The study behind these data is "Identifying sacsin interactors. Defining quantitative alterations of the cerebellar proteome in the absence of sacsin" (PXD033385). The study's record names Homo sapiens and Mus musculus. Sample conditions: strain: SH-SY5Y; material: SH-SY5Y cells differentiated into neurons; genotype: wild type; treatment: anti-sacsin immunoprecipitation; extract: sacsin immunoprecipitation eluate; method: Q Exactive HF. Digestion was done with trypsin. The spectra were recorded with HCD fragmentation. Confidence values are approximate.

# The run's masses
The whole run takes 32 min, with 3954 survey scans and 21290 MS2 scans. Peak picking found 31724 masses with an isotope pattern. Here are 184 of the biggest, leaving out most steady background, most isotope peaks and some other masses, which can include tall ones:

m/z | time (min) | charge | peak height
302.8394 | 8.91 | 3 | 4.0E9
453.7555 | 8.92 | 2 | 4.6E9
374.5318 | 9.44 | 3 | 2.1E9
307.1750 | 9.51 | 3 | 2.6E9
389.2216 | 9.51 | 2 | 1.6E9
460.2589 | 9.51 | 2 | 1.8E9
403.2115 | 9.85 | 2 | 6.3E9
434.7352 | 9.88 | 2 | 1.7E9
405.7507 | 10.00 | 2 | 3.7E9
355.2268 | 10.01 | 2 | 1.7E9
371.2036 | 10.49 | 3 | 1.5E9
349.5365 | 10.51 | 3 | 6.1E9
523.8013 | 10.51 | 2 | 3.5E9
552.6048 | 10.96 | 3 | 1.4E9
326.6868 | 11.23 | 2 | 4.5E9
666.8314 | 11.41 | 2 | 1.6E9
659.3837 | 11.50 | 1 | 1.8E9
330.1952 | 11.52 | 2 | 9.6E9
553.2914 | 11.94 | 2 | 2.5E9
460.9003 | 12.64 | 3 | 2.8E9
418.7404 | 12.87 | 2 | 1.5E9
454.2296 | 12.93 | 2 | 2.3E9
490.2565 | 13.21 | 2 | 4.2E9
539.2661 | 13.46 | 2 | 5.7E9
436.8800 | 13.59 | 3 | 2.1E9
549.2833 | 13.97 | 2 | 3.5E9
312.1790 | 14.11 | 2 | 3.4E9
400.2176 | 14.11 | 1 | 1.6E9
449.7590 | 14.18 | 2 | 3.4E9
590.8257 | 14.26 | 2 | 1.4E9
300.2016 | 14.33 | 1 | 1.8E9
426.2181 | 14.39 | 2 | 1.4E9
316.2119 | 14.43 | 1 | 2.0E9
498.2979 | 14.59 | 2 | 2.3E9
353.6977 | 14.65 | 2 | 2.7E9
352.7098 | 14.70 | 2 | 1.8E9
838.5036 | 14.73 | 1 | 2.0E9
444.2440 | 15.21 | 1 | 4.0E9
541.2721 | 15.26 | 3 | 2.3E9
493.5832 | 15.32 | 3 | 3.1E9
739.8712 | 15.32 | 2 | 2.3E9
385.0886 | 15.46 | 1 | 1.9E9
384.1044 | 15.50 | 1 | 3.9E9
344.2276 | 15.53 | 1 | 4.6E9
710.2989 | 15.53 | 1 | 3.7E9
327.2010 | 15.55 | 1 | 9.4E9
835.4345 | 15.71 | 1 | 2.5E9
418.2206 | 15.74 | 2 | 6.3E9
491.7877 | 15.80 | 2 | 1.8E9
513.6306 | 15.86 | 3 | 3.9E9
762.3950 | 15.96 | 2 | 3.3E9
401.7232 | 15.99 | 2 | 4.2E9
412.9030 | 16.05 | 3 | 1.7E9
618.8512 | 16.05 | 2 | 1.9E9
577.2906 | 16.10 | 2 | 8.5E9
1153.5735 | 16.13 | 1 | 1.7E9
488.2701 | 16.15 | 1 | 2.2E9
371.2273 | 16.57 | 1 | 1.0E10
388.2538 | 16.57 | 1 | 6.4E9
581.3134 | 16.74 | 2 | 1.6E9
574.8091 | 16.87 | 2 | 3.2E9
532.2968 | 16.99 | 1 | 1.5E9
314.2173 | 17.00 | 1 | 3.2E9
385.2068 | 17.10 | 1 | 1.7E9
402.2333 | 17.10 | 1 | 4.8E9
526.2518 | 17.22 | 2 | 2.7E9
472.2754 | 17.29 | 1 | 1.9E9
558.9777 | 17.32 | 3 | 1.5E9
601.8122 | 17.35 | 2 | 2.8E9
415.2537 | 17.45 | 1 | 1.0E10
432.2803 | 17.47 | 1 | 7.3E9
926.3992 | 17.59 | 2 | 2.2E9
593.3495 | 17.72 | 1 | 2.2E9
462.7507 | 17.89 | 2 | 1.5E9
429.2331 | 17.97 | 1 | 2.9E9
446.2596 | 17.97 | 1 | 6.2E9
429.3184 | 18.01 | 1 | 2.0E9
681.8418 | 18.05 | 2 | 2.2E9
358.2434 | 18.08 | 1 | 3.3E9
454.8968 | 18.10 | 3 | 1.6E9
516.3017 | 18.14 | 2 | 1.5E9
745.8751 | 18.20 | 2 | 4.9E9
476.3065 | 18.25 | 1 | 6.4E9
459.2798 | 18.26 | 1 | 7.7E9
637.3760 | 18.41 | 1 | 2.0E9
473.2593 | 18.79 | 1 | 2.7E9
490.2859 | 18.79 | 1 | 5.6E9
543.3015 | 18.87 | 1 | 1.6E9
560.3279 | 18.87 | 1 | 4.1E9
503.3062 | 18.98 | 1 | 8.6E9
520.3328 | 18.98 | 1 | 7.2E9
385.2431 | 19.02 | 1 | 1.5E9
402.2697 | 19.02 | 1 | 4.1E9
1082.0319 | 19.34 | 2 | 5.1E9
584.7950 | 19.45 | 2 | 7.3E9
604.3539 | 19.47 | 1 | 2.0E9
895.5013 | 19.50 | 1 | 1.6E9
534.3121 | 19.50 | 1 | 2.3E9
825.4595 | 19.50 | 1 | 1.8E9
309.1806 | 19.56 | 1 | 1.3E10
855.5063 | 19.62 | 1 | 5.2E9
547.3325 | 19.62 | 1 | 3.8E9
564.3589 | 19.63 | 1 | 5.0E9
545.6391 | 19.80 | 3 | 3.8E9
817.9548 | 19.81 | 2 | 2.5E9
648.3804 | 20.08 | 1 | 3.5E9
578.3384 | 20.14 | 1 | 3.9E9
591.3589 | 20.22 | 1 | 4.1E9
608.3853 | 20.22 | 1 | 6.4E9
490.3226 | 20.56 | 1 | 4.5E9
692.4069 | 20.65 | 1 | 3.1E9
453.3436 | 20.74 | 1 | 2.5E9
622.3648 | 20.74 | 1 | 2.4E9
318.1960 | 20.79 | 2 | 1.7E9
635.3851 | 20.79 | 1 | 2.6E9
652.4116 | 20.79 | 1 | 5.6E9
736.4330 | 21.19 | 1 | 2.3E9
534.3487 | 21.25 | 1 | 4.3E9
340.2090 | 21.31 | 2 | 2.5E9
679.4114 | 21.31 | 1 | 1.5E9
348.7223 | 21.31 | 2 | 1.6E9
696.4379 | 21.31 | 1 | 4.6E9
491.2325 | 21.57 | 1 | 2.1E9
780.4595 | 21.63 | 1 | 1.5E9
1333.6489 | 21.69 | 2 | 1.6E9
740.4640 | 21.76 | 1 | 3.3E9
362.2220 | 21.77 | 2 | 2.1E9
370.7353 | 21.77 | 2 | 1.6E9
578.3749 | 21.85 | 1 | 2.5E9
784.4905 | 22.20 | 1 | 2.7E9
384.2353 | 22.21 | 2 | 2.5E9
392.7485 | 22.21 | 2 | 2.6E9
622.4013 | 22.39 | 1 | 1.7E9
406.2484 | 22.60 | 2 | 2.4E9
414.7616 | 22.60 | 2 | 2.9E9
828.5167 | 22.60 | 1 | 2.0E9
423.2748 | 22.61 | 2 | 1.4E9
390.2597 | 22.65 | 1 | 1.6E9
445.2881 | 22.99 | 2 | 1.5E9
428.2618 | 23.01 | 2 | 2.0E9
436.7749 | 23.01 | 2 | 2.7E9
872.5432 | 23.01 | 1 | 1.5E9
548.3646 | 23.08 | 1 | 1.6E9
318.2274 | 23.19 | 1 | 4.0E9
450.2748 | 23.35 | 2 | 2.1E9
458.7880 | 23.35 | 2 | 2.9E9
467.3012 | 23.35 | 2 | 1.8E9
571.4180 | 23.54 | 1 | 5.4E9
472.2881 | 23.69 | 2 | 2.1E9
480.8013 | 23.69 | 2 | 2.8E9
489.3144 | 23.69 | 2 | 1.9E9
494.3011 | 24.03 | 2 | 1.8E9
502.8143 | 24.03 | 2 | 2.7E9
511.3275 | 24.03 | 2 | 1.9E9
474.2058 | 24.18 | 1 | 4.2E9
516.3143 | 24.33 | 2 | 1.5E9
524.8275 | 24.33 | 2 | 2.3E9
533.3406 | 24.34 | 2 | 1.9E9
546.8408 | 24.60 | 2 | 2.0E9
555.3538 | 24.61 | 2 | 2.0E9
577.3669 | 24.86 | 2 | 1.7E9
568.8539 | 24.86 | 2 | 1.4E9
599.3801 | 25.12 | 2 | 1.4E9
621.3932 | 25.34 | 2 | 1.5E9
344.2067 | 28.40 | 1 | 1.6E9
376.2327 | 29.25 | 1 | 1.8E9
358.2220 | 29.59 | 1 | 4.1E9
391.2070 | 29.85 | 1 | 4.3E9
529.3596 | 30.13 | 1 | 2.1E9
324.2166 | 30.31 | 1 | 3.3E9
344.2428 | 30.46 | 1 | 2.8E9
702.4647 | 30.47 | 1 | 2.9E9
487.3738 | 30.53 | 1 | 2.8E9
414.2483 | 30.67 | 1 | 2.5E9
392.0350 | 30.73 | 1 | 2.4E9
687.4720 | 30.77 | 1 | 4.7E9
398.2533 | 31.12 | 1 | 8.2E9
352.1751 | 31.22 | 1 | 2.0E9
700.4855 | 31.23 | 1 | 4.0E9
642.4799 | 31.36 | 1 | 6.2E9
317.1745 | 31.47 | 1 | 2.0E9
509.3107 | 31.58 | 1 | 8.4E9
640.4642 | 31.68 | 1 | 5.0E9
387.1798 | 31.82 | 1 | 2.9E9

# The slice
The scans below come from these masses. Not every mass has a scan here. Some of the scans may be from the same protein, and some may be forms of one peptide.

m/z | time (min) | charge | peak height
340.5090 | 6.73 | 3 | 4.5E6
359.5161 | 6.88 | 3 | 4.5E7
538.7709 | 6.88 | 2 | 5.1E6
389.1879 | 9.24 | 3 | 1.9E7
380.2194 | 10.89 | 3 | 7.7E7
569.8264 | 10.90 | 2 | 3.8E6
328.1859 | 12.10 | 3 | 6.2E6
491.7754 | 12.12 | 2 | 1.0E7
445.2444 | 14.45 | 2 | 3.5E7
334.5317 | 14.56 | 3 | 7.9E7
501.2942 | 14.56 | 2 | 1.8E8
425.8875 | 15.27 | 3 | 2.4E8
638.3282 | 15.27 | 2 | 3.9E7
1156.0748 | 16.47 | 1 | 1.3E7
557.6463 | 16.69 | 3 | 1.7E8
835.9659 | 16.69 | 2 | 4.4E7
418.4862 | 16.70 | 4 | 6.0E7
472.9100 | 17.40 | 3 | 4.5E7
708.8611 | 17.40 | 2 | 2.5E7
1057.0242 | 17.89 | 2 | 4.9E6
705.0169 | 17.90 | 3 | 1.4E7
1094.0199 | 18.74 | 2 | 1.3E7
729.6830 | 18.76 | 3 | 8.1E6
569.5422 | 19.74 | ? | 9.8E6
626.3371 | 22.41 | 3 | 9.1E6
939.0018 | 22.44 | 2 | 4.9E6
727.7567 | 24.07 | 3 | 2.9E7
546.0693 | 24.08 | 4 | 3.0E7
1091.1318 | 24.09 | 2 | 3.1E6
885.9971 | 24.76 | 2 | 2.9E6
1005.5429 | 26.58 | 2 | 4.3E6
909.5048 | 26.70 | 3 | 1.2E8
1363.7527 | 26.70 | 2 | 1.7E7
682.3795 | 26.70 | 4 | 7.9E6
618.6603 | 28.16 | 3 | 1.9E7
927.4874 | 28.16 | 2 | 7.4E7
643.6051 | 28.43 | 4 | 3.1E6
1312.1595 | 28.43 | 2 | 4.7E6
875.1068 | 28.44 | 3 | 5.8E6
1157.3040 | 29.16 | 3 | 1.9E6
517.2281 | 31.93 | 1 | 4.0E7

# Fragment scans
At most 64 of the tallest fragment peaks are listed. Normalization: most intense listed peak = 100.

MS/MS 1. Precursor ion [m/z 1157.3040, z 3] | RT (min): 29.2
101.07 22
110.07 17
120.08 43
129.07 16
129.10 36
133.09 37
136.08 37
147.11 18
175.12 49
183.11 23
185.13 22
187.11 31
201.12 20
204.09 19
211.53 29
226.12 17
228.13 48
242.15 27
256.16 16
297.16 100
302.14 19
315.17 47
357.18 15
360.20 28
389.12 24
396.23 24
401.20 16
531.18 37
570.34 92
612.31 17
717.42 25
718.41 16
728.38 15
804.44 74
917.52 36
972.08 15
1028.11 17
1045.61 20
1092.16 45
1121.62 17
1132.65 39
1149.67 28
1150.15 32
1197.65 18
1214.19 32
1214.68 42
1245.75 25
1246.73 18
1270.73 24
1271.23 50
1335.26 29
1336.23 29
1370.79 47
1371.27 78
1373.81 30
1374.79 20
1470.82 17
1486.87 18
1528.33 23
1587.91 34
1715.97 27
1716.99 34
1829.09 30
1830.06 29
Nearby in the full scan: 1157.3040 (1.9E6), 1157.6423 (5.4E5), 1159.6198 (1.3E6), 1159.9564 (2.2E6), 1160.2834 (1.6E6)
Leading candidate: GAVSVDSLAELEDGALLLQTLQLSKISFPIGQR isolated at M+1 (confident, 99%)
Fragment annotation:
101.07,a2+
120.08,F immonium
129.07,b2+
175.12,y1+
183.11,int. SL-H2O
185.13,int. LA
187.11,int. VS
201.12,int. SL
228.13,b3+
242.15,int. LQ
297.16,b4-H2O+
302.14,int. SVD
315.17,b4+
357.18,int. DGAL
360.20,y3+
396.23,b5-H2O+
401.20,int. VSVD
570.34,y5+
717.42,y6+
804.44,y7+
917.52,y8+
1028.11,y18++
1045.61,y9+
1092.16,y20++
1132.65,y10+
1149.67,y21++
1214.19,y22++
1245.75,y11+
1270.73,y23++
1271.23,y23++ isotope
1335.26,y24++
1370.79,y25++
1373.81,y12+
1470.82,y27++
1486.87,y13+
1528.33,y28++
1587.91,y14+
1715.97,y15+
1829.09,y16+

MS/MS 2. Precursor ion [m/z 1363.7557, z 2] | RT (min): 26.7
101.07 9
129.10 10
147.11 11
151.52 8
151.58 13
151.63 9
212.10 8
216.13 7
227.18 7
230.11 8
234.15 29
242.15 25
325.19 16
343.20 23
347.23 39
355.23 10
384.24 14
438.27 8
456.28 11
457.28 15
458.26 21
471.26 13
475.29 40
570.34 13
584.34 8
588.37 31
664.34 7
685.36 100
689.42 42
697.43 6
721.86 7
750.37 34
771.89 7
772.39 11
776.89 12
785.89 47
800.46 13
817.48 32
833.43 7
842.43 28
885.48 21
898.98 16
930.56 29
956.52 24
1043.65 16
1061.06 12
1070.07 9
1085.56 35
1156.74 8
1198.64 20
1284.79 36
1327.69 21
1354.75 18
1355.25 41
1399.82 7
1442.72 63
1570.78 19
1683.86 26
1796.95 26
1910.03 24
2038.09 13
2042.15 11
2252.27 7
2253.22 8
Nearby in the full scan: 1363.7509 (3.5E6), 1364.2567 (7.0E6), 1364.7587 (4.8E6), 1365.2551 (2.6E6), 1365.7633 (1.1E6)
Leading candidate: RGAVSVDSLAELEDGALLLQTLQLSK (confident, 99%)
Fragment annotation:
101.07,Q immonium
129.10,y1-H2O+
147.11,y1+
212.10,int. QT-H2O
216.13,y2-H2O+
227.18,int. LL
230.11,int. QT
234.15,y2+
242.15,int. LQ
325.19,int. LQT-H2O
343.20,int. LQT
347.23,y3+
355.23,int. LLQ
384.24,b4+
456.28,int. LLQT
457.28,y4-H2O+
458.26,y4-NH3+
475.29,y4+
570.34,b6+
588.37,y5+
664.34,b13++
685.36,b7+
689.42,y6+
721.86,b14++
750.37,b15++
772.39,b8+
776.89,b16-H2O++
785.89,b16++
800.46,y7-NH3+
817.48,y7+
833.43,b17-H2O++
842.43,b17++
885.48,b9+
898.98,b18++
930.56,y8+
956.52,b10+
1043.65,y9+
1061.06,b21-H2O++
1070.07,b21++
1085.56,b11+
1156.74,y10+
1198.64,b12+
1284.79,y12+
1327.69,b13+
1354.75,precursor-H2O++
1355.25,precursor-NH3++
1399.82,y13+
1442.72,b14+
1570.78,b16+
1683.86,b17+
1796.95,b18+
1910.03,b19+
2038.09,b20+
2042.15,y19+

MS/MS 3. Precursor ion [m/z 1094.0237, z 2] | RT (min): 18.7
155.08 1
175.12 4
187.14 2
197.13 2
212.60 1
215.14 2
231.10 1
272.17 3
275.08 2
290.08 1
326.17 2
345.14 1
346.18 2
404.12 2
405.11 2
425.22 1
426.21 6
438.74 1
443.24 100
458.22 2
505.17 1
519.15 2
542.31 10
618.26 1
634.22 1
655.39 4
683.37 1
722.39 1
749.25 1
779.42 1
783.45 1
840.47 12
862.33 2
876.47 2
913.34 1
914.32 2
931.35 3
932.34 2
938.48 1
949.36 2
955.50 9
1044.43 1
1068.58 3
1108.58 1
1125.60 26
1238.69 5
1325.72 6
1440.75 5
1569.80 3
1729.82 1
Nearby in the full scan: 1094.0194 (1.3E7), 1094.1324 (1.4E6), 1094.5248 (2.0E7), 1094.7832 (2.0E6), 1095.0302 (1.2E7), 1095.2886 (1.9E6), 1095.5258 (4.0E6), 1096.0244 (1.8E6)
Leading candidate: ITENC(cam)EDSIGIDGQLVPGNR (confident, 99%)
Fragment annotation:
155.08,int. PG
175.12,y1+
187.14,a2+
197.13,b2-H2O+
215.14,b2+
231.10,int. TE
275.08,int. NC(cam)
290.08,int. C(cam)E
326.17,b3-H2O+
345.14,int. TEN
346.18,y3+
404.12,int. ENC(cam)
405.11,int. C(cam)ED
425.22,y4-H2O+
426.21,y4-NH3+
443.24,y4+
458.22,b4+
505.17,int. TENC(cam)
519.15,int. NC(cam)ED
542.31,y5+
618.26,b5+
655.39,y6+
783.45,y7+
840.47,y8+
862.33,b7+
931.35,b8-H2O+
949.36,b8+
955.50,y9+
1044.43,b9-H2O+
1068.58,y10+
1108.58,y11-NH3+
1125.60,y11+
1238.69,y12+
1325.72,y13+
1440.75,y14+
1569.80,y15+
1729.82,y16+

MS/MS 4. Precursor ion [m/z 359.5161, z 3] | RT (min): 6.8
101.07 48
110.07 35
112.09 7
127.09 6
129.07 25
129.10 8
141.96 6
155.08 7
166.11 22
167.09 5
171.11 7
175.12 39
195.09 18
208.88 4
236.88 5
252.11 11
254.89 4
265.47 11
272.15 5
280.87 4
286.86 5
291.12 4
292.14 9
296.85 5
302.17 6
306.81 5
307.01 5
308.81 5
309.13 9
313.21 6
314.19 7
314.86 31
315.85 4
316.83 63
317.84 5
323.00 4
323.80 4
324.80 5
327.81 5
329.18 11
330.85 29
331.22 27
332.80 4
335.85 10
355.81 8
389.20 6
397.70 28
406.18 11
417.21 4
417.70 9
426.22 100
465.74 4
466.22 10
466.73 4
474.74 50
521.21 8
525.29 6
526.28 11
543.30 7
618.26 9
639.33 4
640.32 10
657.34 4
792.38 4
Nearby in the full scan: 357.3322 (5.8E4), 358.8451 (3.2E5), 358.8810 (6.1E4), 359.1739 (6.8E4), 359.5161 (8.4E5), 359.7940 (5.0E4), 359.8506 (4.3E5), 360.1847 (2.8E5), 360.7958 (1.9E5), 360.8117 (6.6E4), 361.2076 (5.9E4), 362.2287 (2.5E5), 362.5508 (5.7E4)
Leading candidate: GAPGHNPDRR (confident, 99%)
Fragment annotation:
101.07,a2+
110.07,H immonium
112.09,R-NH3 immonium
127.09,int. PG-CO
129.07,b2+
155.08,int. PG
166.11,y2++
167.09,int. GH-CO
175.12,y1+
195.09,int. GH
252.11,int. HN
272.15,y4++
292.14,int. PGH
309.13,int. GHN
313.21,y2-H2O+
314.19,y2-NH3+
316.83,y8+++
329.18,y5++
331.22,y2+
397.70,y6++
406.18,int. PGHN
417.21,y7-H2O++
417.70,y7-NH3++
426.22,y7++
465.74,y8-H2O++
466.22,y8-NH3++
474.74,y8++
525.29,y4-H2O+
526.28,y4-NH3+
543.30,y4+
618.26,int. PGHNPD
639.33,y5-H2O+
640.32,y5-NH3+
657.34,y5+

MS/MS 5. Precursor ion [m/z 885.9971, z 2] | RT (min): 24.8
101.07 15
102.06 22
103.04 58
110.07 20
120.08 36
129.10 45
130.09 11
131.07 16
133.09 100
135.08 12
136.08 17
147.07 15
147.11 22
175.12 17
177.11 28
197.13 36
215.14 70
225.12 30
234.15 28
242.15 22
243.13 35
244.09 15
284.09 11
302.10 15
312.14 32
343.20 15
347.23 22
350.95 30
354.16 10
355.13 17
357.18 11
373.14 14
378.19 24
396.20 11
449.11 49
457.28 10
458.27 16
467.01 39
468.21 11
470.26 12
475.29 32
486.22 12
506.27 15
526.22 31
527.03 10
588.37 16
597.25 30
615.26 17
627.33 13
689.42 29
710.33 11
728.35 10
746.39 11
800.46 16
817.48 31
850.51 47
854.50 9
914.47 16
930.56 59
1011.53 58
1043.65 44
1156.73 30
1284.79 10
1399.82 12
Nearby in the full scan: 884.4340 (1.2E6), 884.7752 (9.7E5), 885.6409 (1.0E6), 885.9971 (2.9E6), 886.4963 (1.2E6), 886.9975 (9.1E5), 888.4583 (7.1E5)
Against scan 2, this peptide measures about 955.52 Da lighter. Recurring here: that scan's y5+, y6+, y7+, y8+, y9+, y10+, y12+ and y13+. Shifted by that mass: scan 2's b12+ to 243.13 (b2+ here), b16+ to 615.26 (b6+ here), b17+ to 728.35 (b7+ here).
Leading candidate: ELEDGALLLQTLQLSK (confident, 99%)
Fragment annotation:
101.07,Q immonium
102.06,a1+
129.10,y1-H2O+
130.09,y1-NH3+
147.11,y1+
215.14,a2+
225.12,b2-H2O+
234.15,y2+
242.15,int. LQ
243.13,b2+
244.09,int. DGA
284.09,int. EDG-H2O
302.10,int. EDG
343.20,int. LQT
347.23,y3+
354.16,b3-H2O+
357.18,int. DGAL
373.14,int. EDGA
457.28,y4-H2O+
475.29,y4+
526.22,b5-H2O+
588.37,y5+
597.25,b6-H2O+
615.26,b6+
689.42,y6+
710.33,b7-H2O+
728.35,b7+
800.46,y7-NH3+
817.48,y7+
930.56,y8+
1043.65,y9+
1156.73,y10+
1284.79,y12+
1399.82,y13+

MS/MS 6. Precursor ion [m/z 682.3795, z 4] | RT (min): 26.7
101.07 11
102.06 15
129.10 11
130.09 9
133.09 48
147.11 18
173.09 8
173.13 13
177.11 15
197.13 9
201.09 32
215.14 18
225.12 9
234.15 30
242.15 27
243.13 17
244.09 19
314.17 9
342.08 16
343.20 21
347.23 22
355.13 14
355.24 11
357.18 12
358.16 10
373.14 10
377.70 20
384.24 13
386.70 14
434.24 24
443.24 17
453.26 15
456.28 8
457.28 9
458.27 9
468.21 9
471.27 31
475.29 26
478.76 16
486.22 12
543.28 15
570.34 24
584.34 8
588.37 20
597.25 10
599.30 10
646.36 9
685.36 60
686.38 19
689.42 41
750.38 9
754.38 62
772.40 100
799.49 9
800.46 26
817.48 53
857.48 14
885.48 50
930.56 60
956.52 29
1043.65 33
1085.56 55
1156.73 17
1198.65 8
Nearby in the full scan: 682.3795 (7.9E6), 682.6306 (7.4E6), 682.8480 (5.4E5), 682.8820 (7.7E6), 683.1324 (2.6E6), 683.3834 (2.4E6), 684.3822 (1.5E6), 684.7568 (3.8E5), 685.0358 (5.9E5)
Same neutral mass as scan 2, in a different charge state and at about the same time. Recurring here: that scan's y3+, y4+, y5+, y6+, y7+, y8+, y9+ and y10+.
Leading candidate: RGAVSVDSLAELEDGALLLQTLQLSK (confident, 99%)
Fragment annotation:
101.07,Q immonium
102.06,E immonium
129.10,y1-H2O+
130.09,y1-NH3+
147.11,y1+
173.09,int. AE-CO
197.13,int. TL-H2O
201.09,int. AE
215.14,int. TL
225.12,int. EL-H2O
234.15,y2+
242.15,int. LQ
243.13,int. EL
244.09,int. DGA
314.17,int. LAE
343.20,int. LQT
347.23,y3+
355.24,int. LLQ
357.18,int. DGAL
358.16,int. LED
373.14,int. EDGA
377.70,b8-H2O++
384.24,b4+
386.70,b8++
434.24,b9-H2O++
443.24,b9++
453.26,b5-H2O+
456.28,int. LLQT
457.28,y4-H2O+
471.27,b5+
475.29,y4+
478.76,b10++
543.28,b11++
570.34,b6+
588.37,y5+
685.36,b7+
689.42,y6+
750.38,b15++
754.38,b8-H2O+
772.40,b8+
800.46,y7-NH3+
817.48,y7+
857.48,a9+
885.48,b9+
930.56,y8+
956.52,b10+
1043.65,y9+
1085.56,b11+
1156.73,y10+
1198.65,b12+

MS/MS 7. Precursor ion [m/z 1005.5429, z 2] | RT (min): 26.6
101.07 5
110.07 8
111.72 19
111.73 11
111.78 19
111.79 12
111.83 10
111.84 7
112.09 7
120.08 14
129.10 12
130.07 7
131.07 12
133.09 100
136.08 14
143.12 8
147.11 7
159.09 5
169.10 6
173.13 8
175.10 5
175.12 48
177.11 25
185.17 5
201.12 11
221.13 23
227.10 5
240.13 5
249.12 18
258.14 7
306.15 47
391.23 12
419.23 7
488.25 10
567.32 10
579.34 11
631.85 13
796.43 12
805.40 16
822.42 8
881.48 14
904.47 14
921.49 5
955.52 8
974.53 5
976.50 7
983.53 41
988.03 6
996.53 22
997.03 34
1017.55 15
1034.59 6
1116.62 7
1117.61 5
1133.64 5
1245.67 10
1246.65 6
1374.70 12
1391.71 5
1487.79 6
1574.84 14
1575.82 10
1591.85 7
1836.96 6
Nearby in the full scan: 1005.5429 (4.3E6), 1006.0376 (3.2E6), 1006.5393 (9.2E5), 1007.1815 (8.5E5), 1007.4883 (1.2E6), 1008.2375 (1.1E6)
Leading candidate: TFGISLEEVLVNEFTRR (probable, 90%)
Fragment annotation:
112.09,R-NH3 immonium
120.08,F immonium
173.13,int. IS-CO
175.12,y1+
201.12,int. IS
221.13,a2+
240.13,int. GIS-H2O
249.12,b2+
258.14,int. GIS
306.15,b3+
391.23,a4+
419.23,b4+
488.25,b5-H2O+
567.32,y9++
579.34,y4+
631.85,y10++
796.43,y13++
805.40,y6-NH3+
822.42,y6+
881.48,y15++
904.47,y7-NH3+
921.49,y7+
976.50,b9+
996.53,precursor-H2O++
997.03,precursor-NH3++
1017.55,y8-NH3+
1116.62,y9-NH3+
1133.64,y9+
1245.67,y10-NH3+
1374.70,y11-NH3+
1391.71,y11+
1487.79,y12-NH3+
1574.84,y13-NH3+
1591.85,y13+

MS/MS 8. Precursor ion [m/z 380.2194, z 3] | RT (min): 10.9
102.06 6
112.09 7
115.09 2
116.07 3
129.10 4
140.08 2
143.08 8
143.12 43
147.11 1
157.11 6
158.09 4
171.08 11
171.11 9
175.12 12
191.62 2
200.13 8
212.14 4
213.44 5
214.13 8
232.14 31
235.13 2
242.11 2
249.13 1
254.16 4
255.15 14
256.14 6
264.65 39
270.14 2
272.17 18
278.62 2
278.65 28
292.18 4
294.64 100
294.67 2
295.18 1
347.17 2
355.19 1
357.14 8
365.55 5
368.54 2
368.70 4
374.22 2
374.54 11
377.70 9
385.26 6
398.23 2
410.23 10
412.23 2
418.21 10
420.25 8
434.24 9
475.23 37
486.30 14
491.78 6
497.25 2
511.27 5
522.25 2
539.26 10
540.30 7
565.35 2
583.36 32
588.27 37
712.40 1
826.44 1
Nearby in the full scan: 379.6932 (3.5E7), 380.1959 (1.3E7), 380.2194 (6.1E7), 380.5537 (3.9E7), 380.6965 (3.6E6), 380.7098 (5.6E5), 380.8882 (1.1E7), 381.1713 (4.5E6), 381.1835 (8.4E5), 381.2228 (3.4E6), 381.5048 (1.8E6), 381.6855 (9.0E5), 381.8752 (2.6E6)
Leading candidate: RRNEPTLPR (confident, 99%)
Fragment annotation:
102.06,E immonium
112.09,R-NH3 immonium
157.11,b2++
158.09,y1-NH3+
175.12,y1+
214.13,b3++
254.16,y2-H2O+
255.15,y2-NH3+
270.14,b4-NH3++
272.17,y2+
278.65,b4++
292.18,y5++
368.70,b6-H2O++
374.22,precursor-H2O+++
374.54,precursor-NH3+++
377.70,b6++
385.26,y3+
410.23,b3-NH3+
434.24,b7++
486.30,y4+
491.78,y8++
497.25,int. RNEP
539.26,b4-NH3+
565.35,y5-H2O+
583.36,y5+
712.40,y6+
826.44,y7+

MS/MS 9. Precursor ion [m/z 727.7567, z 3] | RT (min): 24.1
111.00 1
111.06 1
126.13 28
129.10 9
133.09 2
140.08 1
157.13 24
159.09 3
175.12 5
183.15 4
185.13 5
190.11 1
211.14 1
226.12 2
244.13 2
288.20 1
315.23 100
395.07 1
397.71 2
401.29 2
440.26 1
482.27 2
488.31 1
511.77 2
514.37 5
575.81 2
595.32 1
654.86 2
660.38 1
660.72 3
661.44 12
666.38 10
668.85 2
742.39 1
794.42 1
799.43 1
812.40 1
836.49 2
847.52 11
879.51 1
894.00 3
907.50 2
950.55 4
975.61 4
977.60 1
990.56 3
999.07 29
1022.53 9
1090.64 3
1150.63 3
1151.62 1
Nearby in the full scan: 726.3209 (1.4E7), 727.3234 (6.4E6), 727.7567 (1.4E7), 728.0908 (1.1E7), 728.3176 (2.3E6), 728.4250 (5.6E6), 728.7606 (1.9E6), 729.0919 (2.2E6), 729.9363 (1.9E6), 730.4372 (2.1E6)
Leading candidate: ALPIDRPNTLDKWFLILR (confident, 99%)
Fragment annotation:
157.13,a2+
159.09,W immonium
175.12,y1+
185.13,b2+
288.20,y2+
401.29,y3+
482.27,int. PIDR
488.31,y7++
514.37,y4+
595.32,b11-NH3++
661.44,y5+
666.38,y16+++
836.49,y13++
847.52,y6+
894.00,y14++
950.55,y15++
975.61,y7+
990.56,y16-NH3++
999.07,y16++
1090.64,y8+

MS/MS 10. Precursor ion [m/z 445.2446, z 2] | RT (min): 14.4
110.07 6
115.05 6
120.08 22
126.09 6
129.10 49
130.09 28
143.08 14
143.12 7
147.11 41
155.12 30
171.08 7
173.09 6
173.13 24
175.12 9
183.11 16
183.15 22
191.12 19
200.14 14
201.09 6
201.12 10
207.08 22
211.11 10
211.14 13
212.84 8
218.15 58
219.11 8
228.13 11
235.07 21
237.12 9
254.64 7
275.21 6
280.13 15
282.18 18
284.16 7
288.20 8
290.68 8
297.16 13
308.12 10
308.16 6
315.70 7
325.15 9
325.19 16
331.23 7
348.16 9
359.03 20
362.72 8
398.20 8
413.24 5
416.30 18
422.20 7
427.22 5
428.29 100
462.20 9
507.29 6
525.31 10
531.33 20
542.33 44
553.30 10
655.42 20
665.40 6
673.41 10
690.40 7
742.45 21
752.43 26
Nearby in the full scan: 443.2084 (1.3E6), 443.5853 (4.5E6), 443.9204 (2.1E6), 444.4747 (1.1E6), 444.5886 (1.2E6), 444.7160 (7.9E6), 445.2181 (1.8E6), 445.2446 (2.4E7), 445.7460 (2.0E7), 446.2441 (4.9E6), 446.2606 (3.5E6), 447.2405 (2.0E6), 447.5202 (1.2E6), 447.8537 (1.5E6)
Leading candidate: M(ox)SLNPIAK (confident, 99%)
Fragment annotation:
129.10,y1-H2O+
130.09,y1-NH3+
147.11,y1+
171.08,b2-CH4SO+
183.15,int. PI-CO
200.14,y2-H2O+
201.12,y2-NH3+
207.08,a2+
211.14,int. PI
218.15,y2+
228.13,int. LN
235.07,b2+
282.18,int. PIA
284.16,b3-CH4SO+
325.19,int. LNP
331.23,y3+
348.16,b3+
362.72,y7-H2O++
398.20,b4-CH4SO+
413.24,precursor-CH4SO++
428.29,y4+
462.20,b4+
525.31,y5-NH3+
542.33,y5+
655.42,y6+
742.45,y7+

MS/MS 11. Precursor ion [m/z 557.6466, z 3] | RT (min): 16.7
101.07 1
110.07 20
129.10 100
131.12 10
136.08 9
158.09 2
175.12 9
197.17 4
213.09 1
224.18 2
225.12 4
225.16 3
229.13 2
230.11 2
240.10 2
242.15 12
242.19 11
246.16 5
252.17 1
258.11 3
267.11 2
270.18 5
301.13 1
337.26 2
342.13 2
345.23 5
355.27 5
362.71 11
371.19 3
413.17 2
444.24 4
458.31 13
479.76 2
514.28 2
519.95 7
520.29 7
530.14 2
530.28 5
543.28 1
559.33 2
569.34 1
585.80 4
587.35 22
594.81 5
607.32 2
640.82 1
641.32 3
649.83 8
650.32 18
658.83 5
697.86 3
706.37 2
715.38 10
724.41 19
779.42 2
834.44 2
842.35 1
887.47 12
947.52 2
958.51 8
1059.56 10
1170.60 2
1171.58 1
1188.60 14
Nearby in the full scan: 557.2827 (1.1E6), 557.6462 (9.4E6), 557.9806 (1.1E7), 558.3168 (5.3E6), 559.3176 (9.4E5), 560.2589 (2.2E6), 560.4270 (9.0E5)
Leading candidate: LKLQETAYHELVAR (confident, 99%)
Fragment annotation:
101.07,Q immonium
110.07,H immonium
136.08,Y immonium
158.09,y1-NH3+
175.12,y1+
224.18,b2-H2O+
225.16,b2-NH3+
229.13,y2-NH3+
230.11,int. QE-CO
240.10,int. QE-H2O
242.15,int. LQ
242.19,b2+
246.16,y2+
258.11,int. QE
267.11,int. HE
301.13,int. YH
337.26,b3-H2O+
345.23,y3+
355.27,b3+
362.71,y6++
371.19,int. LQE
444.24,y7++
458.31,y4+
479.76,y8++
519.95,y13+++
520.29,y13+++ isotope
530.28,y9++
569.34,y5-H2O+
585.80,y10-H2O++
587.35,y5+
594.81,y10++
607.32,b10++
649.83,y11-H2O++
650.32,y11-NH3++
658.83,y11++
706.37,y12-H2O++
715.38,y12++
724.41,y6+
779.42,y13++
887.47,y7+
947.52,b8+
958.51,y8+
1059.56,y9+
1170.60,y10-H2O+
1171.58,y10-NH3+
1188.60,y10+

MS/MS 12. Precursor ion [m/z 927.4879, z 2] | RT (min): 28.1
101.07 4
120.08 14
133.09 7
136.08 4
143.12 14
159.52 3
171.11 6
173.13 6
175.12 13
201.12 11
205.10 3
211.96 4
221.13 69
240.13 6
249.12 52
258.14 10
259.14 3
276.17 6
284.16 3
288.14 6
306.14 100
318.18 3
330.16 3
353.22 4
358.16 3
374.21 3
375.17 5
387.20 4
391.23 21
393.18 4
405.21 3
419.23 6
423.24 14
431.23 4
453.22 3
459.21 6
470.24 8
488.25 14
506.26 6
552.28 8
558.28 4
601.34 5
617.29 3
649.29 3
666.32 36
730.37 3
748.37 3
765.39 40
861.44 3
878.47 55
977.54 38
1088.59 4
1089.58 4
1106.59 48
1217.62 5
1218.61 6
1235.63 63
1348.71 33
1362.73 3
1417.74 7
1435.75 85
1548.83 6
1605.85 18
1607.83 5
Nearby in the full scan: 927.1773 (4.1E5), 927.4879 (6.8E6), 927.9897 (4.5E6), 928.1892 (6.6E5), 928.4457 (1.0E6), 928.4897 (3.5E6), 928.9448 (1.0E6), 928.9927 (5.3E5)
Relative to scan 7, the neutral mass is about 156.11 Da lighter. Recurring here: that scan's b2+, b3+, b4+ and y1+. Moved by the same mass: that scan's y4+ to 423.24 (y3+ here), y6+ to 666.32 (y5+ here), y7+ to 765.39 (y6+ here), y9+ to 977.54 (y8+ here), y11+ to 1235.63 (y10+ here).
Leading candidate: TFGISLEEVLVNEFTR (confident, 99%)
Fragment annotation:
120.08,F immonium
143.12,int. GI-CO
171.11,int. GI
173.13,int. IS-CO
175.12,y1+
201.12,int. IS
205.10,int. FG
221.13,a2+
240.13,int. GIS-H2O
249.12,b2+
258.14,int. GIS
259.14,y2-NH3+
276.17,y2+
288.14,b3-H2O+
306.14,b3+
318.18,int. FGI
330.16,int. SLE
358.16,int. EEV
391.23,a4+
405.21,int. FGIS
419.23,b4+
423.24,y3+
459.21,int. SLEE
488.25,b5-H2O+
506.26,b5+
552.28,y4+
601.34,b6-H2O+
649.29,y5-NH3+
666.32,y5+
730.37,b7-H2O+
765.39,y6+
861.44,y7-NH3+
878.47,y7+
977.54,y8+
1089.58,b10+
1106.59,y9+
1217.62,y10-H2O+
1218.61,y10-NH3+
1235.63,y10+
1348.71,y11+
1417.74,y12-H2O+
1435.75,y12+
1548.83,y13+
1605.85,y14+

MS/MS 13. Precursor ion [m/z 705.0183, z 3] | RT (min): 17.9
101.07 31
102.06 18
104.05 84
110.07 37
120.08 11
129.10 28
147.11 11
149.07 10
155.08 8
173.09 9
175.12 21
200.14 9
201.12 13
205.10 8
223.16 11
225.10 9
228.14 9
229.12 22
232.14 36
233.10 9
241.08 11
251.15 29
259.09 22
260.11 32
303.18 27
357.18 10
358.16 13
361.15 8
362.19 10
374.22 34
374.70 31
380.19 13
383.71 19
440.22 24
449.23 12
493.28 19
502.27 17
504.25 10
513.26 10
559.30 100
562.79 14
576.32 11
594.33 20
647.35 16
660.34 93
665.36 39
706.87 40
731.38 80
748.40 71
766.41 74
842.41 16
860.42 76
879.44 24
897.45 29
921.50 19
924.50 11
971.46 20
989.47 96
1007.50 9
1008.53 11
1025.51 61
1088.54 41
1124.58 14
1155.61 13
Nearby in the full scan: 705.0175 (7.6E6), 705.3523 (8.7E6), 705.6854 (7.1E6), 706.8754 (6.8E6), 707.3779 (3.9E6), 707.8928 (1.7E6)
Leading candidate: HLELTATMQVEEATGQAAGR (confident, 99%)
Fragment annotation:
101.07,Q immonium
102.06,E immonium
104.05,M immonium
110.07,H immonium
155.08,int. TA-H2O
173.09,int. TA
175.12,y1+
200.14,int. QV-CO
201.12,int. VE-CO
205.10,int. TM-CO
223.16,a2+
228.14,int. QV
229.12,int. VE
232.14,y2+
233.10,int. TM
241.08,int. EE-H2O
251.15,b2+
259.09,int. EE
260.11,int. MQ
303.18,y3+
358.16,int. VEE
361.15,int. TMQ
362.19,b3-H2O+
374.22,y4+
374.70,b7-H2O++
380.19,b3+
383.71,b7++
440.22,b8-H2O++
449.23,b8++
493.28,b4+
502.27,y5+
504.25,b9-H2O++
513.26,b9++
559.30,y6+
562.79,b10++
576.32,b5-H2O+
594.33,b5+
647.35,b6-H2O+
660.34,y7+
665.36,b6+
731.38,y8+
748.40,b7-H2O+
766.41,b7+
842.41,y9-H2O+
860.42,y9+
879.44,b8-H2O+
897.45,b8+
971.46,y10-H2O+
989.47,y10+
1007.50,b9-H2O+
1025.51,b9+
1088.54,y11+
1124.58,b10+

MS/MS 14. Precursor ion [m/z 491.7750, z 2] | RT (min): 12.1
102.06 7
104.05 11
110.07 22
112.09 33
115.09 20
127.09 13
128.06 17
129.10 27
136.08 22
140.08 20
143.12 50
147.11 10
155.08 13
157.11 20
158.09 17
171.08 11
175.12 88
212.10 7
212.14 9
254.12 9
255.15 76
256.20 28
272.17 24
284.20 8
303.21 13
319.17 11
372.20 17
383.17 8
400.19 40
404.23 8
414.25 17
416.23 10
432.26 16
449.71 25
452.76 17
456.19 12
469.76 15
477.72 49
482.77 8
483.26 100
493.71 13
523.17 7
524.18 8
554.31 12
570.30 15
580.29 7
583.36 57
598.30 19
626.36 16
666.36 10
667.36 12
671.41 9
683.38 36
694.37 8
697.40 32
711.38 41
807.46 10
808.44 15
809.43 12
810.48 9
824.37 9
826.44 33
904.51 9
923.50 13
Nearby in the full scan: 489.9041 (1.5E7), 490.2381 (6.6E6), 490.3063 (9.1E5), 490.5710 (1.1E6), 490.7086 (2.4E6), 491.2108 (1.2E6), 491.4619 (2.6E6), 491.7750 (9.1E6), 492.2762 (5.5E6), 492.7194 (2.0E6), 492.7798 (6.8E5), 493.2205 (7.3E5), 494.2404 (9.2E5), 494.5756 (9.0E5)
Compared with scan 8, this peptide measures about 156.10 Da lighter. Recurring here: scan 8's y1+, y2+, y5+ and y7+.
Leading candidate: RNEPTLPR (confident, 99%)
Fragment annotation:
102.06,E immonium
112.09,R-NH3 immonium
157.11,y1-H2O+
158.09,y1-NH3+
175.12,y1+
254.12,b2-NH3+
255.15,y2-NH3+
272.17,y2+
372.20,a3+
383.17,b3-NH3+
400.19,b3+
482.77,precursor-H2O++
483.26,precursor-NH3++
570.30,a5+
583.36,y5+
598.30,b5+
683.38,a6+
711.38,b6+
826.44,y7+

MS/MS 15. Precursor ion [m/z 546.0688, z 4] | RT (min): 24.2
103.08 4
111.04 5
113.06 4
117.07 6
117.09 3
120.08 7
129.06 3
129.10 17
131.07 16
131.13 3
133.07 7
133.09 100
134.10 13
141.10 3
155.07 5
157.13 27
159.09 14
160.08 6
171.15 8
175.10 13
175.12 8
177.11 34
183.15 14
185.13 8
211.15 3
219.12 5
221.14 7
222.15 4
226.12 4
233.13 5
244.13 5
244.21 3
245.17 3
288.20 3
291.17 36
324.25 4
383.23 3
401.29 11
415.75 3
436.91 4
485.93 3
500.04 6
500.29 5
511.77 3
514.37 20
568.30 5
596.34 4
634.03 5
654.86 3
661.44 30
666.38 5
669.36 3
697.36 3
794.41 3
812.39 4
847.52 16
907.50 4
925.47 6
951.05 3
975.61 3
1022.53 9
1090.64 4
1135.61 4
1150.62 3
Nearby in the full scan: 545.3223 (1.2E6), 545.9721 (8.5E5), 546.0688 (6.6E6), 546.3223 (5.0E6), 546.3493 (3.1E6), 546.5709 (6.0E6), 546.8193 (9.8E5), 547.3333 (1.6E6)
The same neutral mass as scan 9, at another charge and at about the same time. The peaks in common include that scan's y1+, y2+, y3+, y4+, y5+, y6+, y7+ and y8+.
Leading candidate: ALPIDRPNTLDKWFLILR (confident, 99%)
Fragment annotation:
120.08,F immonium
157.13,a2+
159.09,W immonium
175.12,y1+
185.13,b2+
288.20,y2+
401.29,y3+
415.75,y6-NH3++
500.04,y16++++
500.29,y16++++ isotope
514.37,y4+
596.34,y14+++
634.03,y15+++
661.44,y5+
669.36,int. PNTLDK
847.52,y6+
975.61,y7+
1090.64,y8+

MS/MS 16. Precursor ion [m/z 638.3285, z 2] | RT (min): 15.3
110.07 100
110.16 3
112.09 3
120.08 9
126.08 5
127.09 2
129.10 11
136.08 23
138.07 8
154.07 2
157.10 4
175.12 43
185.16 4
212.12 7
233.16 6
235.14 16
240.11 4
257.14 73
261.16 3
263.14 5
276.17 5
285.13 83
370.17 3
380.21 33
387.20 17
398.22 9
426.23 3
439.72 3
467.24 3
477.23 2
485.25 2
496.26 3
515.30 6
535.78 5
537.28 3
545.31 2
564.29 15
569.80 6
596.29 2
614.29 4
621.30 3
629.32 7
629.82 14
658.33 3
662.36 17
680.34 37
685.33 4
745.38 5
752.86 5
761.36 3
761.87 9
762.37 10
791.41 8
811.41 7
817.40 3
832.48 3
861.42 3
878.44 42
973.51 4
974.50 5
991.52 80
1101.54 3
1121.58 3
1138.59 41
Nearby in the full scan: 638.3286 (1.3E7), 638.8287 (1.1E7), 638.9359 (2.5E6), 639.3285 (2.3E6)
Leading candidate: HFLSEFKPDR (confident, 99%)
Fragment annotation:
110.07,H immonium
112.09,R-NH3 immonium
120.08,F immonium
175.12,y1+
233.16,int. FL-CO
257.14,a2+
261.16,int. FL
276.17,int. FK
285.13,b2+
370.17,y3-NH3+
380.21,b3-H2O+
387.20,y3+
398.22,b3+
439.72,y7++
467.24,b4-H2O+
477.23,int. FLSE
485.25,b4+
496.26,y8++
515.30,y4+
569.80,y9++
596.29,b5-H2O+
614.29,b5+
629.32,precursor-H2O++
629.82,precursor-NH3++
662.36,y5+
761.36,b6+
791.41,y6+
861.42,y7-NH3+
878.44,y7+
973.51,y8-H2O+
974.50,y8-NH3+
991.52,y8+
1101.54,b9+
1138.59,y9+

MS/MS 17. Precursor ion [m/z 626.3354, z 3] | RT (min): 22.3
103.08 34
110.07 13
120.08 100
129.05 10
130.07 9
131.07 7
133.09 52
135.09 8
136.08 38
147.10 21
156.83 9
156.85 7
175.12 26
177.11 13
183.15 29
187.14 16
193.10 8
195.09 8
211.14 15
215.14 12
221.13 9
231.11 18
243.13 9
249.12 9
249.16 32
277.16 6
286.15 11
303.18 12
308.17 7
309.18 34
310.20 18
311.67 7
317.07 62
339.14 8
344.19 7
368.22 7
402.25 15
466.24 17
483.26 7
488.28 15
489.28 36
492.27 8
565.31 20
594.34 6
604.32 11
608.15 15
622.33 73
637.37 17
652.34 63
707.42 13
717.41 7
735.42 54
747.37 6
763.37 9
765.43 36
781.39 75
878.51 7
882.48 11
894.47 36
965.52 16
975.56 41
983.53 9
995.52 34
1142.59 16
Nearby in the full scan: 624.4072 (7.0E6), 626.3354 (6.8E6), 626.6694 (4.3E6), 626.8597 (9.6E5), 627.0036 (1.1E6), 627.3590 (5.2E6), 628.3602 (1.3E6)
Leading candidate: HGLSAVGIFTLEYSVQR (confident, 99%)
Fragment annotation:
110.07,H immonium
120.08,F immonium
136.08,Y immonium
175.12,y1+
187.14,int. TL-CO
195.09,b2+
215.14,int. TL
221.13,int. FT-CO
231.11,int. FT-H2O
243.13,int. LE
249.12,int. FT
286.15,y2-NH3+
303.18,y2+
308.17,b3+
311.67,b7++
368.22,b8++
402.25,y3+
466.24,b5+
483.26,b10-H2O++
489.28,y4+
492.27,b10++
565.31,b6+
594.34,a7+
604.32,b7-H2O+
622.33,b7+
652.34,y5+
707.42,a8+
717.41,b8-H2O+
735.42,b8+
763.37,y6-H2O+
781.39,y6+
882.48,b9+
894.47,y7+
965.52,b10-H2O+
983.53,b10+
995.52,y8+
1142.59,y9+

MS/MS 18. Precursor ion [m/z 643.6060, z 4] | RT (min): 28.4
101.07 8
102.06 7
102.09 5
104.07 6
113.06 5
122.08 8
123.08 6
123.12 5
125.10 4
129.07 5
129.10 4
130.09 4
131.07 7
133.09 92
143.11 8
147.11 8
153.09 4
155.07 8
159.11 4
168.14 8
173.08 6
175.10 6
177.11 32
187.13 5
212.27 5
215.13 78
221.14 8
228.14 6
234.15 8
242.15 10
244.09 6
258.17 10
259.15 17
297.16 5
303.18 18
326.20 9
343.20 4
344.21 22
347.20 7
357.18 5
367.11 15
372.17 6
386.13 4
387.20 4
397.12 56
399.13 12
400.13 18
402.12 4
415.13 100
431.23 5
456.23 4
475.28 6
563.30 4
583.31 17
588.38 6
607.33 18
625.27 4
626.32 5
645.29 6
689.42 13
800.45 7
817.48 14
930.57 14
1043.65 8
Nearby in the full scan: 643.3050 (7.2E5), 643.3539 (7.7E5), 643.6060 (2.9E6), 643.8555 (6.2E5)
Leading candidate: GAVSVDSLAELEDGALLLQTLQLSK isolated at M+1 (probable, 90%)
Fragment annotation:
101.07,a2+
102.06,E immonium
129.07,b2+
129.10,y1-H2O+
130.09,y1-NH3+
147.11,y1+
228.14,b3+
234.15,y2+
297.16,b4-H2O+
475.28,y4+
588.38,y5+
689.42,y6+
800.45,y7-NH3+
817.48,y7+
930.57,y8+
1043.65,y9+

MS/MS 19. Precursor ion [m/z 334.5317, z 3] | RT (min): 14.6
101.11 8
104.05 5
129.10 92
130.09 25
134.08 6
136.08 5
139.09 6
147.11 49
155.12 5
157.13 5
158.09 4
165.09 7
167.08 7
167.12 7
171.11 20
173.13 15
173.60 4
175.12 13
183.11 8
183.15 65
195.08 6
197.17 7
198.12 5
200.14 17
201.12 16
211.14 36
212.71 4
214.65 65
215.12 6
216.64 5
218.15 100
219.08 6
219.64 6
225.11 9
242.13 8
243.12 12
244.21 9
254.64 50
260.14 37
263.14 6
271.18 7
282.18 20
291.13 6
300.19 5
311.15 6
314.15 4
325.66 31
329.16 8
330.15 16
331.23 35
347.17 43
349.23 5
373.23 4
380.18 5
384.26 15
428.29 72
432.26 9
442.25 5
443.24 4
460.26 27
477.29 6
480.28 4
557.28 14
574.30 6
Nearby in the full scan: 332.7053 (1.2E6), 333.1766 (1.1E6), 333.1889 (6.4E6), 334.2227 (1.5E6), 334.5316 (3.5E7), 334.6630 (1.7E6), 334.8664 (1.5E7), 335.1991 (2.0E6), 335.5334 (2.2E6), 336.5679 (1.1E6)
Against scan 10, the neutral mass is about 112.10 Da heavier. Shared peaks include that scan's y1+, y2+, y3+ and y4+. Shifted by that mass: that scan's b2+ to 347.17 (b3+ here), b3+ to 460.26 (b4+ here), b4+ to 574.30 (b5+ here).
Leading candidate: KMSLNPIAK (confident, 99%)
Fragment annotation:
101.11,a1+
104.05,M immonium
129.10,y1-H2O+
130.09,y1-NH3+
147.11,y1+
165.09,b3-H2O++
183.15,int. PI-CO
200.14,y2-H2O+
201.12,y2-NH3+
211.14,int. PI
214.65,y4++
218.15,y2+
219.08,int. MS
242.13,b2-H2O+
243.12,b2-NH3+
260.14,b2+
282.18,int. PIA
329.16,b3-H2O+
330.15,b3-NH3+
331.23,y3+
347.17,b3+
428.29,y4+
432.26,a4+
442.25,b4-H2O+
460.26,b4+
557.28,b5-NH3+
574.30,b5+

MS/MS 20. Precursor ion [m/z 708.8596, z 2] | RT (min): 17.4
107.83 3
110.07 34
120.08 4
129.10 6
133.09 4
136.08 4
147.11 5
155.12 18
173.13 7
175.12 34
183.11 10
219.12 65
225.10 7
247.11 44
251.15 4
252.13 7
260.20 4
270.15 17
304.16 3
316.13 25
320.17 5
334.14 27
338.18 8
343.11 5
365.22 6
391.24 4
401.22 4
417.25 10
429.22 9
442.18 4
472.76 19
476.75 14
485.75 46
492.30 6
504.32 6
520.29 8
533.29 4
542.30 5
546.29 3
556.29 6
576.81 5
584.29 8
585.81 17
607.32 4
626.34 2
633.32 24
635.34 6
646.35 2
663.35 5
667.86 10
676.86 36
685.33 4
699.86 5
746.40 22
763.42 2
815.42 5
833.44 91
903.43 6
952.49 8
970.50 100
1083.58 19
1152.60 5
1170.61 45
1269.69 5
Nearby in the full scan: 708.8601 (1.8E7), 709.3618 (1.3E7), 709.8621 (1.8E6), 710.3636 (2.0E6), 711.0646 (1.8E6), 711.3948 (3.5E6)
Leading candidate: M(ox)VSIHSLSELER (confident, 99%)
Fragment annotation:
110.07,H immonium
175.12,y1+
183.11,b2-CH4SO+
219.12,a2+
225.10,int. HS
247.11,b2+
251.15,int. IH
270.15,b3-CH4SO+
304.16,y2+
316.13,b3-H2O+
320.17,int. SIH-H2O
334.14,b3+
338.18,int. SIH
417.25,y3+
429.22,b4-H2O+
476.75,y8-H2O++
485.75,y8++
520.29,b5-CH4SO+
533.29,y9-H2O++
542.30,y9++
546.29,y4+
556.29,a5+
576.81,y10-H2O++
584.29,b5+
585.81,y10++
607.32,b6-CH4SO+
626.34,y11-H2O++
633.32,y5+
635.34,y11++
676.86,precursor-CH4SO++
699.86,precursor-H2O++
746.40,y6+
815.42,y7-H2O+
833.44,y7+
952.49,y8-H2O+
970.50,y8+
1083.58,y9+
1152.60,y10-H2O+
1170.61,y10+
1269.69,y11+

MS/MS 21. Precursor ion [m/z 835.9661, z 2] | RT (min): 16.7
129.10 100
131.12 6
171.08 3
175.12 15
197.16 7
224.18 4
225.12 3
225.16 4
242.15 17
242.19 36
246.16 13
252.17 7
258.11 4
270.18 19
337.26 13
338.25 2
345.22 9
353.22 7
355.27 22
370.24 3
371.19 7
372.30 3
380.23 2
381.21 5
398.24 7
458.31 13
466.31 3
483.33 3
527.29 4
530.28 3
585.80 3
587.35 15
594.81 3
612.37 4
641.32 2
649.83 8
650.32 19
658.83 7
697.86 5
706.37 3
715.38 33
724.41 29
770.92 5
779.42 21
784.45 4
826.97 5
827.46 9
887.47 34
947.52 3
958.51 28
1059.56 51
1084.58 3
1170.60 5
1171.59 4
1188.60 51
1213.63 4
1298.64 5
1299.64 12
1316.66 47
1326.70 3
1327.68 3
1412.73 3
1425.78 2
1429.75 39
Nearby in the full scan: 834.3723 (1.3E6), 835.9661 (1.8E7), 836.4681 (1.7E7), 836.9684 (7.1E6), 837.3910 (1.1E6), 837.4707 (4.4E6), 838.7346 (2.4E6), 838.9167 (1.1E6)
The same neutral mass as scan 11, at another charge and at about the same time. Recurring here: that scan's y8+, y9+, y9++, y10+, y10++, y11++, y12++ and y13++.
Leading candidate: LKLQETAYHELVAR (confident, 99%)
Fragment annotation:
175.12,y1+
224.18,b2-H2O+
225.16,b2-NH3+
242.15,int. LQ
242.19,b2+
246.16,y2+
258.11,int. QE
337.26,b3-H2O+
338.25,b3-NH3+
345.22,y3+
355.27,b3+
370.24,int. KLQ
371.19,int. LQE
458.31,y4+
466.31,b4-NH3+
483.33,b4+
530.28,y9++
585.80,y10-H2O++
587.35,y5+
594.81,y10++
612.37,b5+
649.83,y11-H2O++
650.32,y11-NH3++
658.83,y11++
706.37,y12-H2O++
715.38,y12++
724.41,y6+
770.92,y13-NH3++
779.42,y13++
826.97,precursor-H2O++
827.46,precursor-NH3++
887.47,y7+
947.52,b8+
958.51,y8+
1059.56,y9+
1084.58,b9+
1188.60,y10+
1213.63,b10+
1298.64,y11-H2O+
1299.64,y11-NH3+
1316.66,y11+
1326.70,b11+
1425.78,b12+
1429.75,y12+

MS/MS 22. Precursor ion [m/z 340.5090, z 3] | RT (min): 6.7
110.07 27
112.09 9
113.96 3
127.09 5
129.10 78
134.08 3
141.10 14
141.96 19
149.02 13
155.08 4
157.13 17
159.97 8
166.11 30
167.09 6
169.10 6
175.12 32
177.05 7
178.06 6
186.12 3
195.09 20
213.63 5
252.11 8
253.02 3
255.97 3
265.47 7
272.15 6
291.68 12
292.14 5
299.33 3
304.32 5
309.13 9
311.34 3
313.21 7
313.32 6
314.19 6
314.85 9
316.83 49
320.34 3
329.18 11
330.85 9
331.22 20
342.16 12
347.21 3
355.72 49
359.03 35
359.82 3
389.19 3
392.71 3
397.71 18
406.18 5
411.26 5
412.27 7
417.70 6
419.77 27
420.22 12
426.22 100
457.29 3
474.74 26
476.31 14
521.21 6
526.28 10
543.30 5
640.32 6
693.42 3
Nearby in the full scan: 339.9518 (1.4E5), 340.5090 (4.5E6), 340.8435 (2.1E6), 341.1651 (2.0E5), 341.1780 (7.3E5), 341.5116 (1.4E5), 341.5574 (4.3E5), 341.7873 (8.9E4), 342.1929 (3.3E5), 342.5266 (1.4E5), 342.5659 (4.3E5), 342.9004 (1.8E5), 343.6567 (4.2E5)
Against scan 4, the neutral mass is about 57.02 Da lighter. Recurring here: scan 4's y2++, y4+, y4++, y5++, y6++, y7++, y8++ and y8+++.
Leading candidate: APGHNPDRR (confident, 99%)
Fragment annotation:
110.07,H immonium
112.09,R-NH3 immonium
141.10,a2+
166.11,y2++
169.10,b2+
175.12,y1+
265.47,y6+++
272.15,y4++
292.14,int. PGH
309.13,int. GHN
313.21,y2-H2O+
314.19,y2-NH3+
316.83,y8+++
329.18,y5++
331.22,y2+
389.19,y6-NH3++
397.71,y6++
406.18,int. PGHN
417.70,y7-NH3++
426.22,y7++
474.74,y8++
526.28,y4-NH3+
543.30,y4+
640.32,y5-NH3+

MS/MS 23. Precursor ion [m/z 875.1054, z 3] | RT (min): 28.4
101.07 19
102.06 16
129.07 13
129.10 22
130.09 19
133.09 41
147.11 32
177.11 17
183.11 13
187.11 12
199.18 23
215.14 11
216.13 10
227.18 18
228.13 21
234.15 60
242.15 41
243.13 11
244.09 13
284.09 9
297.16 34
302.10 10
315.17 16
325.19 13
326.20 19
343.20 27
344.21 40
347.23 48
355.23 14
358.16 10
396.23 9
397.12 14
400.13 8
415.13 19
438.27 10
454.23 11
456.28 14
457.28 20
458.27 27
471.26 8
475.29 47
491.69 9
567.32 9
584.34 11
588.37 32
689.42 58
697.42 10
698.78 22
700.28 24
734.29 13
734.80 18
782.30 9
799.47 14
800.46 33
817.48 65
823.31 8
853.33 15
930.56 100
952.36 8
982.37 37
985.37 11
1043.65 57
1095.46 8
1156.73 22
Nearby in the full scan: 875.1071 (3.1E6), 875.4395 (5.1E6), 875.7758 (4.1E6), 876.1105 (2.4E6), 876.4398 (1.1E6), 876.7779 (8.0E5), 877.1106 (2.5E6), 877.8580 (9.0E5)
Against scan 6, this peptide measures about 103.19 Da lighter. The peaks in common include scan 6's y3+, y4+, y5+, y6+, y7+, y8+, y9+ and y10+. Shifted by that mass: scan 6's b9+ to 782.30 (b8+ here), b10+ to 853.33 (b9+ here), b11+ to 982.37 (b10+ here), b12+ to 1095.46 (b11+ here).
Leading candidate: GAVSVDSLAELEDGALLLQTLQLSK, carrying an iron(III) ion in place of three protons (+52.911 Da) at an undetermined site (probable, 90%)
Fragment annotation:
101.07,a2+
102.06,E immonium
129.07,b2+
129.10,y1-H2O+
130.09,y1-NH3+
147.11,y1+
187.11,int. VS
199.18,int. LL-CO
215.14,int. TL
216.13,y2-H2O+
227.18,int. LL
228.13,b3+
234.15,y2+
242.15,int. LQ
244.09,int. DGA
284.09,int. EDG-H2O
297.16,b4-H2O+
302.10,int. EDG
315.17,b4+
325.19,int. LQT-H2O
343.20,int. LQT
347.23,y3+
355.23,int. LLQ
358.16,int. LED
396.23,b5-H2O+
456.28,int. LLQT
457.28,y4-H2O+
458.27,y4-NH3+
471.26,int. QTLQ
475.29,y4+
588.37,y5+
689.42,y6+
782.30,b8+
799.47,y7-H2O+
800.46,y7-NH3+
817.48,y7+
853.33,b9+
930.56,y8+
982.37,b10+
1043.65,y9+
1095.46,b11+
1156.73,y10+

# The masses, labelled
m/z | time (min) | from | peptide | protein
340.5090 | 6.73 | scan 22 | APGHNPDRR | ARHGAP36
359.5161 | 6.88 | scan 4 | GAPGHNPDRR | ARHGAP36
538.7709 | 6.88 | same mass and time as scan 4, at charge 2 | GAPGHNPDRR | ARHGAP36
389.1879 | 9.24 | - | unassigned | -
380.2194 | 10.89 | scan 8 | RRNEPTLPR | ARHGAP36
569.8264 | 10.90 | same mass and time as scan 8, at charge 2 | RRNEPTLPR | ARHGAP36
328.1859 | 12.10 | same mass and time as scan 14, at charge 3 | RNEPTLPR | ARHGAP36
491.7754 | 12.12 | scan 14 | RNEPTLPR | ARHGAP36
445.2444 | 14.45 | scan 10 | M(ox)SLNPIAK | ARHGAP36
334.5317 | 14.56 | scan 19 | KMSLNPIAK | ARHGAP36
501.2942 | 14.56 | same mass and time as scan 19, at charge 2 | KMSLNPIAK | ARHGAP36
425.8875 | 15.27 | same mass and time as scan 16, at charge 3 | HFLSEFKPDR | ARHGAP36
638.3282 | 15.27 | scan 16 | HFLSEFKPDR | ARHGAP36
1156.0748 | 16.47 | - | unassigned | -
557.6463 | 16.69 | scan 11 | LKLQETAYHELVAR | ARHGAP36
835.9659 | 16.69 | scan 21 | LKLQETAYHELVAR | ARHGAP36
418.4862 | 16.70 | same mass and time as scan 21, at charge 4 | LKLQETAYHELVAR | ARHGAP36
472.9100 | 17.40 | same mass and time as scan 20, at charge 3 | M(ox)VSIHSLSELER | ARHGAP36
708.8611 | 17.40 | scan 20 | M(ox)VSIHSLSELER | ARHGAP36
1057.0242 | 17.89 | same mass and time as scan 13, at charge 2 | HLELTATMQVEEATGQAAGR | ARHGAP36
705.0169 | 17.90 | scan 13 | HLELTATMQVEEATGQAAGR | ARHGAP36
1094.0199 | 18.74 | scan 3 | ITENC(cam)EDSIGIDGQLVPGNR | ARHGAP36
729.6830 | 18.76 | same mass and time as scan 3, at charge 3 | ITENC(cam)EDSIGIDGQLVPGNR | ARHGAP36
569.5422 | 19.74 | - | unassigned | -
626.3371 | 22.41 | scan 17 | HGLSAVGIFTLEYSVQR | ARHGAP36
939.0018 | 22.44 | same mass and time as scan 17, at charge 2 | HGLSAVGIFTLEYSVQR | ARHGAP36
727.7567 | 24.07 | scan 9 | ALPIDRPNTLDKWFLILR | ARHGAP36
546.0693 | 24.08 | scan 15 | ALPIDRPNTLDKWFLILR | ARHGAP36
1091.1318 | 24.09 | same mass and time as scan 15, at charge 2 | ALPIDRPNTLDKWFLILR | ARHGAP36
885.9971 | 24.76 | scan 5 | ELEDGALLLQTLQLSK | ARHGAP36
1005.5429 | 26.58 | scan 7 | TFGISLEEVLVNEFTRR | ARHGAP36
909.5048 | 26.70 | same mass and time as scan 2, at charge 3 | RGAVSVDSLAELEDGALLLQTLQLSK | ARHGAP36
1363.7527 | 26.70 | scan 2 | RGAVSVDSLAELEDGALLLQTLQLSK | ARHGAP36
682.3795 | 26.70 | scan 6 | RGAVSVDSLAELEDGALLLQTLQLSK | ARHGAP36
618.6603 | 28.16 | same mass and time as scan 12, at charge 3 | TFGISLEEVLVNEFTR | ARHGAP36
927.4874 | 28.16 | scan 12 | TFGISLEEVLVNEFTR | ARHGAP36
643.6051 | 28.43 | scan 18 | GAVSVDSLAELEDGALLLQTLQLSK isolated at M+1 | ARHGAP36
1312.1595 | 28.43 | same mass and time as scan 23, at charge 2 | GAVSVDSLAELEDGALLLQTLQLSK and an iron(III) ion in place of three protons (+52.911 Da), position not fixed by the fragments | ARHGAP36
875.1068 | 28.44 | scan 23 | GAVSVDSLAELEDGALLLQTLQLSK plus an iron(III) ion in place of three protons (+52.911 Da), site not determined | ARHGAP36
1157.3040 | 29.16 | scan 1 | GAVSVDSLAELEDGALLLQTLQLSKISFPIGQR isolated at M+1 | ARHGAP36
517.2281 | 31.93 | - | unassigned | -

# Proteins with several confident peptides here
- Scans 1, 2, 3, 4, 5, 6, 7, 8, 9, 10, 11, 12, 13, 14, 15, 16, 17, 18, 19, 20, 21, 22 and 23: 19 peptides of Rho GTPase-activating protein 36 (ARHGAP36, Q6ZRI8). These scans cover residues 37-46, 49-102, 112-128, 130-149, 169-177, 185-218, 225-233, 249-265 and 354-373 of its 547 residues.